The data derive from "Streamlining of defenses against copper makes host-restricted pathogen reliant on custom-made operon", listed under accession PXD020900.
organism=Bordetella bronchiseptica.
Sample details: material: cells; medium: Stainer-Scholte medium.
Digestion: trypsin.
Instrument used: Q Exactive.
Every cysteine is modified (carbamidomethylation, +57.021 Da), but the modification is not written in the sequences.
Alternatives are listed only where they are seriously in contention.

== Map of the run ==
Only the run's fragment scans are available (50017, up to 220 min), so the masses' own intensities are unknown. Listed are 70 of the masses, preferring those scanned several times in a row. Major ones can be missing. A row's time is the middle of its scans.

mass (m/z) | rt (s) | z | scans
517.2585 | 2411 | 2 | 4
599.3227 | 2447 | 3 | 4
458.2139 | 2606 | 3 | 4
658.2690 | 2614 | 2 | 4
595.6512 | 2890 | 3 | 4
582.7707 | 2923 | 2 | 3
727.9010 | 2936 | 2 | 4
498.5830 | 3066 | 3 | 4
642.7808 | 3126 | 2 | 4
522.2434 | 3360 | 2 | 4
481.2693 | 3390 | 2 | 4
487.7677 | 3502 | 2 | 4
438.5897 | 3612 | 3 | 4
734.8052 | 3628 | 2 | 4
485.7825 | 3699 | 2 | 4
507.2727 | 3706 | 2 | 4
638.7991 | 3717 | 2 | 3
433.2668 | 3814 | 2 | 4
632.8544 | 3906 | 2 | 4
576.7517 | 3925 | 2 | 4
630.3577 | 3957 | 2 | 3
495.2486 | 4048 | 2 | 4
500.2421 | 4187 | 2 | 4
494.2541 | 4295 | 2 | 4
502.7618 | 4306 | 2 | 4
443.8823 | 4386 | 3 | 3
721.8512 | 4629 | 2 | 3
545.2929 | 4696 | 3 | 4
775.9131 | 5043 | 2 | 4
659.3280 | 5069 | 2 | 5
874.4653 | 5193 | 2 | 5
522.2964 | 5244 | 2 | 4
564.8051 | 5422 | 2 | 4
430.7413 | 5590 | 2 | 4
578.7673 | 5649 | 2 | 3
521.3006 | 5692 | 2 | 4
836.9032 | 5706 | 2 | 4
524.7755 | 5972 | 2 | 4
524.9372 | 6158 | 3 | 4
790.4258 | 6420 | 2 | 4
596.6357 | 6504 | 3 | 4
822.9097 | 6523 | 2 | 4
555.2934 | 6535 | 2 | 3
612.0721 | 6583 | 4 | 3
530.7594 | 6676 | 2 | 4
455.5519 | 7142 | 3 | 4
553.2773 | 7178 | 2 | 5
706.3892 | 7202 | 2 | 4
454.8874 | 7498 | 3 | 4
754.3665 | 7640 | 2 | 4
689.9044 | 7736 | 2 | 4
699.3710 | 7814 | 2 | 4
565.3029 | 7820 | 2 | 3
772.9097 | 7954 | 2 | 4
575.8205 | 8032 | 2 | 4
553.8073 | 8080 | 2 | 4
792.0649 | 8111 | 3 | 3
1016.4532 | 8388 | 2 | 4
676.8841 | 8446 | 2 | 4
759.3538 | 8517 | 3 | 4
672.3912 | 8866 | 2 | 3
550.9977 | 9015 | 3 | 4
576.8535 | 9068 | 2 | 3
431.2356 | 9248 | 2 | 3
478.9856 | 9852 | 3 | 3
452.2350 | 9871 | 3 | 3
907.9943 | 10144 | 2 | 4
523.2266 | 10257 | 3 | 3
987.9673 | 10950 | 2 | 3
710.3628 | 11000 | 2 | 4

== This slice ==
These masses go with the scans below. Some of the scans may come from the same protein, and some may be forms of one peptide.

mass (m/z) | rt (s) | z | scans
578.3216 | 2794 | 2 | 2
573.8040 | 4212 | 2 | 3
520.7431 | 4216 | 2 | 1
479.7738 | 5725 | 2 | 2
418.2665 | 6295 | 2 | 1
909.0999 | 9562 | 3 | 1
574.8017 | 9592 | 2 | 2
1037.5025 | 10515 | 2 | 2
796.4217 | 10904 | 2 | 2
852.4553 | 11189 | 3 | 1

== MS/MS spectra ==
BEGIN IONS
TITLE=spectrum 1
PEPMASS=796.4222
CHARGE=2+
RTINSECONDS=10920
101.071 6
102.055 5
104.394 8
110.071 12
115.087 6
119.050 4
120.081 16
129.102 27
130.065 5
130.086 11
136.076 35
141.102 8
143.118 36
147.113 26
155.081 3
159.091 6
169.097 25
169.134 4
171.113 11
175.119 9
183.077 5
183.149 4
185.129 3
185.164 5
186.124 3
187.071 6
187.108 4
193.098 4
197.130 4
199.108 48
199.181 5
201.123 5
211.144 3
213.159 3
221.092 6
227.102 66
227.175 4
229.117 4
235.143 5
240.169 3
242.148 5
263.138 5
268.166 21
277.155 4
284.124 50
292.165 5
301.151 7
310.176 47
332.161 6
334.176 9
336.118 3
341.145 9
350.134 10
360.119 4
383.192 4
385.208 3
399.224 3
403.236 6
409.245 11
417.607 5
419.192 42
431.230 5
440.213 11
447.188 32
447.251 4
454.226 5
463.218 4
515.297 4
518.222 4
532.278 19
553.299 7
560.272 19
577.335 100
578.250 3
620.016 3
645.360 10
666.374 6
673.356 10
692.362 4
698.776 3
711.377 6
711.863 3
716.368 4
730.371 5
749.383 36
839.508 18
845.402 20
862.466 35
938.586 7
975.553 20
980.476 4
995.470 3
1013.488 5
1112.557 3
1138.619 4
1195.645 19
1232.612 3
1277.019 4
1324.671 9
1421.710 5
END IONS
Candidates, best first:
1. AVPEGYLLGDPAVYK (confident)
Interpreted peaks: E immonium (102.06), y1-H2O (129.10), y1-NH3 (130.09), Y immonium (136.08), a2 (143.12), y1 (147.11), b2 (171.11), a3 (240.17), b3 (268.17), int. PEG (284.12), y2-H2O (292.17), y2 (310.18), int. GYL (334.18), int. GDPA (341.15), int. EGY (350.13), int. VPEG (383.19), int. LLGD (399.22), y3 (409.25), int. PAVY (431.23), int. PEGY (447.19), b5 (454.23), int. EGYL (463.22), int. PEGYL (560.27), y5 (577.34), int. PEGYLL (673.36), y6 (692.36), y13^2 (711.38), b7 (730.37), y7 (749.38), y8 (862.47), y9 (975.55), b11 (1112.56), y10 (1138.62), y11 (1195.65), y12 (1324.67)

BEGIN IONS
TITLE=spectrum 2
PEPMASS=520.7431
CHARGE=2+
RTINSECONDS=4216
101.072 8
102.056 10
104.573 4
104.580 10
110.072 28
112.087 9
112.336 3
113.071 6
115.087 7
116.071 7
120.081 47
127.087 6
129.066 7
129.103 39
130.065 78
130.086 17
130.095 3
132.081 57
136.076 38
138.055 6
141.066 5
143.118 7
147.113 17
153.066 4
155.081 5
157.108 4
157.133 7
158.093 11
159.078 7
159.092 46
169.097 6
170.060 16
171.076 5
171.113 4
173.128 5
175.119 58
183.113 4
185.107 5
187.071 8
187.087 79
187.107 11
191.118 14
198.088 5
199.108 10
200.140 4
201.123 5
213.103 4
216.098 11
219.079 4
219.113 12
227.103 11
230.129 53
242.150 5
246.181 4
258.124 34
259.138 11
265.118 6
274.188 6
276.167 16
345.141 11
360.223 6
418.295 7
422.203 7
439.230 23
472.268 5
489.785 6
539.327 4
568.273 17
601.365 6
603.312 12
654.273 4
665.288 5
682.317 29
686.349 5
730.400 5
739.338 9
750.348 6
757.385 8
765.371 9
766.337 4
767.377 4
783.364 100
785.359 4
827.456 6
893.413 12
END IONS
Candidates, best first:
1. AWTNEYTR (confident)
Interpreted peaks: E immonium (102.06), R-NH3 immonium (112.09), Y immonium (136.08), y1-H2O (157.11), y1-NH3 (158.09), W immonium (159.09), y1 (175.12), a2 (230.13), b2 (258.12), y2-NH3 (259.14), y2 (276.17), int. TNE (345.14), y3-NH3 (422.20), y3 (439.23), y4 (568.27), y5-NH3 (665.29), y5 (682.32), y6-NH3 (766.34), y6 (783.36)

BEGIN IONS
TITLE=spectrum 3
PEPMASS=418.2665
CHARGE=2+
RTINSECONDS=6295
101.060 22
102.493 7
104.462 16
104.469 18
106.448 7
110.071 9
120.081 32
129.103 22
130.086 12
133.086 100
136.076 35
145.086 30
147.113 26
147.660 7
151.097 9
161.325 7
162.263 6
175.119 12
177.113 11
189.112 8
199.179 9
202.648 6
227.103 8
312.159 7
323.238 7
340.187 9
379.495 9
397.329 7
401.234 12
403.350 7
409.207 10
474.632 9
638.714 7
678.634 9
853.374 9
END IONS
Candidates, best first: unidentified

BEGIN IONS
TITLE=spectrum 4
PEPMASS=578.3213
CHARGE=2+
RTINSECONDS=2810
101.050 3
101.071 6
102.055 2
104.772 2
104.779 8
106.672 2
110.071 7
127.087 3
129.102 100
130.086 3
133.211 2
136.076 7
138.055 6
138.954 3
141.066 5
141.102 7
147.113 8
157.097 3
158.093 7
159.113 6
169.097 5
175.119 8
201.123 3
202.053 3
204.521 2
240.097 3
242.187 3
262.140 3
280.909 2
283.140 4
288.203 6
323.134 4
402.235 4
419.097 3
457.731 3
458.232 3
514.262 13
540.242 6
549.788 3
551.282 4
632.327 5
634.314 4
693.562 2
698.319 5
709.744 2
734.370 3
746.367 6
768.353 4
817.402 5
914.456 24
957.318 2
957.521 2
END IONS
Candidates, best first:
1. IKPANAADLDK (confident)
Interpreted peaks: y1-H2O (129.10), y1-NH3 (130.09), y1 (147.11), b2 (242.19), y2 (262.14), y9^2 (457.73), y9^2 isotope (458.23), y6 (632.33), y7 (746.37), y8 (817.40), y9 (914.46)

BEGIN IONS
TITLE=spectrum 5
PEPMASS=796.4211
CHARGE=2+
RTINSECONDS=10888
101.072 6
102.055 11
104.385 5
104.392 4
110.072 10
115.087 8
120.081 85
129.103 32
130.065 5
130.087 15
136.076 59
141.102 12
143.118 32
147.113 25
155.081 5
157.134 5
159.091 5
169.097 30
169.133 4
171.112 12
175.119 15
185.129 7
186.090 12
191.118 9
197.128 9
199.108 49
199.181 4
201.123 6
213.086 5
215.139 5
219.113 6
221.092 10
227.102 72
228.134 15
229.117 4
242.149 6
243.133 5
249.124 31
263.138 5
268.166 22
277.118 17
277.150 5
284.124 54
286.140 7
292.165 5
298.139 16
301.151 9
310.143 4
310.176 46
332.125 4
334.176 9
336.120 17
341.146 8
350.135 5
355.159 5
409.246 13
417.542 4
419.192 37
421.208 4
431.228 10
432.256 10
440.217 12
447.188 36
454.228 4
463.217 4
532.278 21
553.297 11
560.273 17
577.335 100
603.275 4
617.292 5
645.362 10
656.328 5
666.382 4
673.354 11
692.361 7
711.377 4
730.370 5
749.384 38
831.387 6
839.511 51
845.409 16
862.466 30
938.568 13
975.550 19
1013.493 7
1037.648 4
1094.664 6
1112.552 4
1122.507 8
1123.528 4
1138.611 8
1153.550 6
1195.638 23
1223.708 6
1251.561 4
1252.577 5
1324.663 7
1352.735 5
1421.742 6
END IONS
The same precursor as scan 1. The peaks in common include that scan's y6, y7, y8, y9, y10, y11, y12 and y13^2.
Candidates, best first:
1. AVPEGYLLGDPAVYK (confident)
Interpreted peaks: E immonium (102.06), y1-H2O (129.10), y1-NH3 (130.09), Y immonium (136.08), a2 (143.12), y1 (147.11), b2 (171.11), b3 (268.17), int. PEG (284.12), int. LGD (286.14), y2-H2O (292.17), y2 (310.18), int. EGY-H2O (332.13), int. GYL (334.18), int. GDPA (341.15), int. EGY (350.14), y3 (409.25), int. PAVY (431.23), int. PEGY (447.19), b5 (454.23), int. EGYL (463.22), int. PEGYL (560.27), y5 (577.34), b6 (617.29), int. PEGYLL (673.35), y6 (692.36), y13^2 (711.38), b7 (730.37), y7 (749.38), y8 (862.47), y9 (975.55), b11 (1112.55), y10 (1138.61), y11 (1195.64), y12 (1324.66), y13 (1421.74)

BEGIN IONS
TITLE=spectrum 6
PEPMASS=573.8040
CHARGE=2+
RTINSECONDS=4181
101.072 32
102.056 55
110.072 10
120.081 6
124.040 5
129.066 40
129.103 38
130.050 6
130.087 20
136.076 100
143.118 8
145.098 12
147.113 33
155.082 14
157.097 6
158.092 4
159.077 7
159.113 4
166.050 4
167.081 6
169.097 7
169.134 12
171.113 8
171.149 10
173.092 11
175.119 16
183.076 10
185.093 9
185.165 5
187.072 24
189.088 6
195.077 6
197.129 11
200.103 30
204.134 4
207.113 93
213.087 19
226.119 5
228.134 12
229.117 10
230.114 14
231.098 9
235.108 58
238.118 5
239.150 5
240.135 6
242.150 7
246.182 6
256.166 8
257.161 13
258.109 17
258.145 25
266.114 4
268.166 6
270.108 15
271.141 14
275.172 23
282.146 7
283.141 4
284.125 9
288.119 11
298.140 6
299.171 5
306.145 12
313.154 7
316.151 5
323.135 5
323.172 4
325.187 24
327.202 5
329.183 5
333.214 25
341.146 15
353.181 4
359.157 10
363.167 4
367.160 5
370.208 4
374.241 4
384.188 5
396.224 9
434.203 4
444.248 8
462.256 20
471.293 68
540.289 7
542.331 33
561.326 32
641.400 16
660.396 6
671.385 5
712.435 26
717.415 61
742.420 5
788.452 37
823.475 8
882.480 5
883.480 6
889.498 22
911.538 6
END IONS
Candidates, best first:
1. AGETAGVVESVK (confident)
Interpreted peaks: a2 (101.07), E immonium (102.06), b2 (129.07), y1-H2O (129.10), y1-NH3 (130.09), y1 (147.11), int. AGV (228.13), a3 (230.11), y2 (246.18), int. GVV (256.17), b3 (258.11), int. GET-H2O (270.11), int. GET (288.12), int. VES-H2O (298.14), int. VES (316.15), int. AGVV (327.20), int. TAGV (329.18), y3 (333.21), b4-H2O (341.15), b4 (359.16), y4-H2O (444.25), y4 (462.26), y5 (561.33), y6 (660.40), y7 (717.42), y8 (788.45), y9 (889.50)
Probable co-eluting peptide: AYAQAVAPVQK [z=2] - b2 (235.11), y2 (275.17), b3 (306.15), y3 (374.24), b4 (434.20), y4 (471.29), y5 (542.33), y6 (641.40), y7 (712.44), y9 (911.54)

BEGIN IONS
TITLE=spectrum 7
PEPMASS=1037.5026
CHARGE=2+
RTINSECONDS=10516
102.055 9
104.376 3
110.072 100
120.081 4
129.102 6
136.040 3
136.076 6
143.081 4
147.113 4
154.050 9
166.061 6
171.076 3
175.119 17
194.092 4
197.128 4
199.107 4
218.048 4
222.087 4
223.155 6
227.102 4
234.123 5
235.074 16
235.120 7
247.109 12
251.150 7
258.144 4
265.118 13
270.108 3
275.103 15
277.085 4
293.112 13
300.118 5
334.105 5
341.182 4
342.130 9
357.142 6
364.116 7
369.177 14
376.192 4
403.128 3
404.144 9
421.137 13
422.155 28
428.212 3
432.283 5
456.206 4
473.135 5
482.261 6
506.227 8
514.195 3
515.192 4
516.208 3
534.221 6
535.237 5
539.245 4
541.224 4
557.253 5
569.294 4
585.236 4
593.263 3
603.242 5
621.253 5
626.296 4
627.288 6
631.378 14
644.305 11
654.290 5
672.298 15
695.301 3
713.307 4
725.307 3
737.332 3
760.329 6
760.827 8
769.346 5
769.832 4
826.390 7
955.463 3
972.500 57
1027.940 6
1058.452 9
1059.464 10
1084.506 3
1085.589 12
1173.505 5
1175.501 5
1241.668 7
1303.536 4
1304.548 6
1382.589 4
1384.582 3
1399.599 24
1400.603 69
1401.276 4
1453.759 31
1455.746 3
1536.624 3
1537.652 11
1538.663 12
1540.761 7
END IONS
Candidates, best first:
1. SM[+15.9949]EGLSPDGVIPEDGAATALK (confident)
Interpreted peaks: E immonium (102.06), y1-H2O (129.10), y1 (147.11), b2-CH4SO (171.08), b2 (235.07), int. GLS (258.14), int. PDG (270.11), b3-CH4SO (300.12), int. M[+15.9949]EG (334.11), int. PED (342.13), b4-CH4SO (357.14), b3 (364.12), int. PDGV (369.18), b4-H2O (403.13), b4 (421.14), y4 (432.28), int. PDGVI (482.26), a5 (506.23), b5-H2O (516.21), b5 (534.22), int. PEDGAA (541.22), b6-CH4SO (557.25), b6-H2O (603.24), b6 (621.25), y7 (631.38), y10-NH3 (955.46), y10 (972.50), b11-H2O (1084.51), y11 (1085.59), y13 (1241.67), y15 (1453.76), y16 (1540.76)
Probable co-eluting peptide: EYEIHPEDYGLSMMSNR [z=2] - y1 (175.12), b2 (293.11), y3 (376.19), b3 (422.16), b4 (535.24), b5 (672.30), y6 (725.31), b6 (769.35), y10 (1173.51), y12 (1399.60)

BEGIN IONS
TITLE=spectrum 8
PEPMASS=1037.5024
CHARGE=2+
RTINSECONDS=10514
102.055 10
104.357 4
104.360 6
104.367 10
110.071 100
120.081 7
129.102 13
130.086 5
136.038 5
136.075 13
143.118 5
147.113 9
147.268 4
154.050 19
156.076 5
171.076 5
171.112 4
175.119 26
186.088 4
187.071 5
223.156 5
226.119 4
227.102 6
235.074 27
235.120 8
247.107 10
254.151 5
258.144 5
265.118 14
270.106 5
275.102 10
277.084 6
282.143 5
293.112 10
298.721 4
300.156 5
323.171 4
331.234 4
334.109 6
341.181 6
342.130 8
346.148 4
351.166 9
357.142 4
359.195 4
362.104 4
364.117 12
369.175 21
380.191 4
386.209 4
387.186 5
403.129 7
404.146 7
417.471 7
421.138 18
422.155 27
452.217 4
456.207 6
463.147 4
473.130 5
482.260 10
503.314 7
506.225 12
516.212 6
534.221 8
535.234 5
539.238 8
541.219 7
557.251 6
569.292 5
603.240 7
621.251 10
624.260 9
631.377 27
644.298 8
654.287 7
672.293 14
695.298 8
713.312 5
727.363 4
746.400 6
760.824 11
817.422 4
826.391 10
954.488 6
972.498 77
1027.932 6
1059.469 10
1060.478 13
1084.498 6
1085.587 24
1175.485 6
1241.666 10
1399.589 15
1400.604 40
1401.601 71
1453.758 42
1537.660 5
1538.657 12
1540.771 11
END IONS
The same precursor as scan 7 and at about the same time. Shared peaks include scan 7's b6, y1, y7, y10, y11, y13, y15 and y16.
Candidates, best first:
1. SM[+15.9949]EGLSPDGVIPEDGAATALK (confident)
Interpreted peaks: E immonium (102.06), y1-H2O (129.10), y1-NH3 (130.09), y1 (147.11), b2-CH4SO (171.08), b2 (235.07), int. GLS (258.14), int. PDG (270.11), int. EGL-H2O (282.14), int. EGL (300.16), y3 (331.23), int. M[+15.9949]EG (334.11), int. PED (342.13), b4-CH4SO (357.14), b3 (364.12), int. PDGV (369.18), int. EGLS (387.19), b4-H2O (403.13), b4 (421.14), int. PDGVI (482.26), y5 (503.31), a5 (506.23), b5-H2O (516.21), b5 (534.22), b6-H2O (603.24), b6 (621.25), y7 (631.38), y8 (746.40), y10-H2O (954.49), y10 (972.50), b11-H2O (1084.50), y11 (1085.59), y13 (1241.67), y15 (1453.76), y16 (1540.77)

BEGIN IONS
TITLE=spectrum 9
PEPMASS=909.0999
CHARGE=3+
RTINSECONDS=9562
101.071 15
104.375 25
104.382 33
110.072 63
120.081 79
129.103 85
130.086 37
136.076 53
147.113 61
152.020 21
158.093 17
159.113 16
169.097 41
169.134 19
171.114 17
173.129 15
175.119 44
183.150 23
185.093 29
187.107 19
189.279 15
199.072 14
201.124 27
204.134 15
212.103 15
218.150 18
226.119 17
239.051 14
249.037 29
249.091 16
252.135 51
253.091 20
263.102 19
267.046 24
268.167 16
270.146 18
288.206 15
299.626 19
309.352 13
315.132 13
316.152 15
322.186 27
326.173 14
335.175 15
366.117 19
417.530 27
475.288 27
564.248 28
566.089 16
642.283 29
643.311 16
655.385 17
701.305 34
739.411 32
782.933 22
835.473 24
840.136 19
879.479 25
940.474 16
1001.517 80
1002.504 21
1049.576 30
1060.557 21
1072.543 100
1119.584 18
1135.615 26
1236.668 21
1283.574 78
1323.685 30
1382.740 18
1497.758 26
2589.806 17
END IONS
Candidates, best first:
1. ARPIDSVFDAPATTPLDDAAHCDAAK (fairly confident)
Interpreted peaks: H immonium (110.07), F immonium (120.08), y1-H2O (129.10), y1-NH3 (130.09), y1 (147.11), y2-NH3 (201.12), y2 (218.15), int. PAT-H2O (252.14), int. PAT (270.15), int. IDS (316.15), int. PID (326.17), y5 (564.25), y12^2 (642.28), y6 (701.31), b7 (739.41), b9 (1001.52), b10 (1072.54), y12 (1283.57), b13-H2O (1323.69)

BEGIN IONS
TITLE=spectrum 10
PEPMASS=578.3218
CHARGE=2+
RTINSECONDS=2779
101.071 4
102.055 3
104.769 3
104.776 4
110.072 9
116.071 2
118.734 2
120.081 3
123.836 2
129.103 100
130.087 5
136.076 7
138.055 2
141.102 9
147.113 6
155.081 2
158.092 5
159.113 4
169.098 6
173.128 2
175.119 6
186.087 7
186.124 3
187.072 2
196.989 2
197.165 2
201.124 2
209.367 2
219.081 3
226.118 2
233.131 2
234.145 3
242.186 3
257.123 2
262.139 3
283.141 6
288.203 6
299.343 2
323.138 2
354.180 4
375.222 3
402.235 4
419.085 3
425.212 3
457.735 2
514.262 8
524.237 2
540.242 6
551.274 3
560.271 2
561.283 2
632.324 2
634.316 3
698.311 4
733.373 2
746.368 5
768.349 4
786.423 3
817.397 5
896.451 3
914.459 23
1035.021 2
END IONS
The same precursor as scan 4. Recurring here: that scan's b2, y1, y2, y6, y7, y8, y9 and y9^2.
Candidates, best first:
1. IKPANAADLDK (confident)
Interpreted peaks: y1-H2O (129.10), y1-NH3 (130.09), y1 (147.11), b2 (242.19), y2 (262.14), y3 (375.22), y9^2 (457.74), y5 (561.28), y6 (632.32), y7 (746.37), y8 (817.40), y9-H2O (896.45), y9 (914.46)

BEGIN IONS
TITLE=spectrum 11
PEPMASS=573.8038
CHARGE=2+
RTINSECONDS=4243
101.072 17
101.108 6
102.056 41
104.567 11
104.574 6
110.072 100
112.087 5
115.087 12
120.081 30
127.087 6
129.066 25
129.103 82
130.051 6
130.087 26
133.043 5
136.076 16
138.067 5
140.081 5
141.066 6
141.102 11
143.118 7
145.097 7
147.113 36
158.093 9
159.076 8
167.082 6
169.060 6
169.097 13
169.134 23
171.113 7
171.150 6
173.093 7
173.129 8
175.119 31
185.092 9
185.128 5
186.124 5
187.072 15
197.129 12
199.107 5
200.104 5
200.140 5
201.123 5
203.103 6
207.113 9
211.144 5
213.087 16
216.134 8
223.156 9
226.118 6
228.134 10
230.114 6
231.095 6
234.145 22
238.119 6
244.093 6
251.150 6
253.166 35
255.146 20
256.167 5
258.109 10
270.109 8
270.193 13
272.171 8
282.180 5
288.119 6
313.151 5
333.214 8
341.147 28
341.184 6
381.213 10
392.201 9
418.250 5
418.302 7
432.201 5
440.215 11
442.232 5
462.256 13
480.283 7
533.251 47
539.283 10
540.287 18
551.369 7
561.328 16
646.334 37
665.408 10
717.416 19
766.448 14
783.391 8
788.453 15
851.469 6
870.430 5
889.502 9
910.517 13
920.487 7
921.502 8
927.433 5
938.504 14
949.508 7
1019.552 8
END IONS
Same precursor as scan 6. Recurring here: that scan's b3, y1, y3, y4, y5, y7, y8 and y9.
Candidates, best first:
1. AGETAGVVESVK (confident)
Interpreted peaks: a2 (101.07), K immonium (101.11), E immonium (102.06), b2 (129.07), y1-H2O (129.10), y1-NH3 (130.09), y1 (147.11), a3 (230.11), b3 (258.11), y3 (333.21), b4-H2O (341.15), y4 (462.26), y5 (561.33), y7 (717.42), y8 (788.45), y9 (889.50)

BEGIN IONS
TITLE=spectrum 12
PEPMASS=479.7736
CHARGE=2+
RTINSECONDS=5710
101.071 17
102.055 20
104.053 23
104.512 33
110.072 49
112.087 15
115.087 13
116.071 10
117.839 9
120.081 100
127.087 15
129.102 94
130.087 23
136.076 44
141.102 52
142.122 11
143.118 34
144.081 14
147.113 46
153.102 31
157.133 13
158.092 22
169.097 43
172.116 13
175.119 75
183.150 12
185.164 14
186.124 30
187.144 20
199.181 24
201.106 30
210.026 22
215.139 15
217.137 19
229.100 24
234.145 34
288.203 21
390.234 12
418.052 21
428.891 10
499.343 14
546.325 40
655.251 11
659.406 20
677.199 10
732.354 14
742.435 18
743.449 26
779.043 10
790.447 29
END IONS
Candidates, best first:
1. APMIGVGVSK (confident)
Interpreted peaks: M immonium (104.05), y1-H2O (129.10), y1-NH3 (130.09), a2 (141.10), y1 (147.11), b2 (169.10), y2 (234.15), y4 (390.23), y6 (546.33), y7 (659.41), y8 (790.45)

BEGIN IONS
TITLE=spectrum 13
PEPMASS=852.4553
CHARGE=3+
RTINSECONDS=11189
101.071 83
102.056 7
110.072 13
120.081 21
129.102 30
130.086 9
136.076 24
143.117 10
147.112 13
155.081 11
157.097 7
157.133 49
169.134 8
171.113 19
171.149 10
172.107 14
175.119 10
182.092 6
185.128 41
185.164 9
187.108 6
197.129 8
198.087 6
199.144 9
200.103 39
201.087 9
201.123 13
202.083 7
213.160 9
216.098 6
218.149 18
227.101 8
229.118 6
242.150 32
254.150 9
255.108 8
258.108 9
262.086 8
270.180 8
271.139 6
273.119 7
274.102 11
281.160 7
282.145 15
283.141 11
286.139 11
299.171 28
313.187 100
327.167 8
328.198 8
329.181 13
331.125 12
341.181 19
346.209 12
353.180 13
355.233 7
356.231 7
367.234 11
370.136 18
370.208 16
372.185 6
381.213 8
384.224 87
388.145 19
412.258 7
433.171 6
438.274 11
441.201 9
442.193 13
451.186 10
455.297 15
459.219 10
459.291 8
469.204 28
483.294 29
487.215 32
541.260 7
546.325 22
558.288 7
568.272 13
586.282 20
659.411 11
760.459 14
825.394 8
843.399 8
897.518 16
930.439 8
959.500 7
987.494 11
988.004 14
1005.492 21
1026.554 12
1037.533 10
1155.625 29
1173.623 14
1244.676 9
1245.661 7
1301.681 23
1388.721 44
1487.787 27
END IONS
Candidates, best first:
1. ALQAVVGGSADVVSGAFEHTLSLQAK (confident)
Interpreted peaks: Q immonium (101.07), E immonium (102.06), H immonium (110.07), F immonium (120.08), y1-H2O (129.10), y1-NH3 (130.09), int. AV-CO (143.12), y1 (147.11), int. VG (157.10), a2 (157.13), int. AV (171.11), int. VV-CO (171.15), int. QA-CO (172.11), b2 (185.13), int. VS (187.11), int. GSA-H2O (198.09), int. VV (199.14), int. QA (200.10), y2-NH3 (201.12), int. GGS (202.08), int. GSA (216.10), y2 (218.15), int. LQ (242.15), int. AVV (270.18), int. GGSA (273.12), int. SAD (274.10), int. ADV (286.14), int. QAV (299.17), b3 (313.19), y3-H2O (328.20), y3-NH3 (329.18), int. GSAD (331.13), y3 (346.21), a4 (356.23), b4 (384.22), int. LQAV (412.26), a5 (455.30), y4 (459.29), b5 (483.29), y5 (546.33), y6 (659.41), y7 (760.46), y8 (897.52), y20^2 (987.49), y20^2 isotope (988.00), y9 (1026.55), y10-H2O (1155.63), y10 (1173.62), y11 (1244.68), y12 (1301.68), y13 (1388.72), y14 (1487.79)

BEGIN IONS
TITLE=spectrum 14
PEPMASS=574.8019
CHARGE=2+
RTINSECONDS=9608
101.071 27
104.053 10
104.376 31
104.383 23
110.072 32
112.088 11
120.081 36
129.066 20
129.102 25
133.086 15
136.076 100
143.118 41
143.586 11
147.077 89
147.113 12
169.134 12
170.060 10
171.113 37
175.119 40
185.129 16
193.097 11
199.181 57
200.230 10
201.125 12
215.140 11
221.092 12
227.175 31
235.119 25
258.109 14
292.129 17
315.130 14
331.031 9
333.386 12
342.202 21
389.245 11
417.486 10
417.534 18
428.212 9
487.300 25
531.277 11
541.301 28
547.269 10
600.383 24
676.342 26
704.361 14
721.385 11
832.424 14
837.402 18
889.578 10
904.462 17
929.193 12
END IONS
Candidates, best first:
1. LLDAAGYQAVAG (confident)
Interpreted peaks: Q immonium (101.07), y2-H2O (129.07), Y immonium (136.08), y2 (147.08), a2 (199.18), b2 (227.18), int. DAA (258.11), int. AGY (292.13), int. DAAG (315.13), b3 (342.20), y5-NH3 (428.21), b6 (541.30), b7 (704.36), b8 (832.42)

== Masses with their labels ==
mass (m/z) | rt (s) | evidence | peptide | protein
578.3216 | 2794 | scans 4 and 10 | IKPANAADLDK | gcvH
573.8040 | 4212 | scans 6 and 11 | AGETAGVVESVK | gcvH
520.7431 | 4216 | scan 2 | AWTNEYTR | NMT1/THI5-like protein (A0ABR4R9L3)
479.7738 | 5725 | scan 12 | APMIGVGVSK | NMT1/THI5-like protein (A0ABR4R9L3)
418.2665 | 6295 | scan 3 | unknown | -
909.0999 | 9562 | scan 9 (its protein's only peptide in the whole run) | ARPIDSVFDAPATTPLDDAAHCDAAK | Probable glutathione S-transferase (A0A0H3LJH2) (rests on one peptide)
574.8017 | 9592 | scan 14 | LLDAAGYQAVAG | gcvH
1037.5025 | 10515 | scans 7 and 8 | SM[+15.9949]EGLSPDGVIPEDGAATALK | NMT1/THI5-like protein (A0ABR4R9L3)
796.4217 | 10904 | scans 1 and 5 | AVPEGYLLGDPAVYK | NMT1/THI5-like protein (A0ABR4R9L3)
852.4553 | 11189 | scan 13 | ALQAVVGGSADVVSGAFEHTLSLQAK | NMT1/THI5-like protein (A0ABR4R9L3)

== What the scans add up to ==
- Scans 1, 2, 5, 7, 8, 12 and 13: 5 peptides of NMT1/THI5-like protein (L490_1216, A0ABR4R9L3). These scans cover residues 77-102, 115-124, 271-285, 291-311 and 330-337 of its 346 residues.
- Scans 4, 6, 10, 11 and 14: 3 peptides of Glycine cleavage system H protein (gcvH, A0ABR4RM29). These scans cover residues 52-63 and 102-124 of its 124 residues.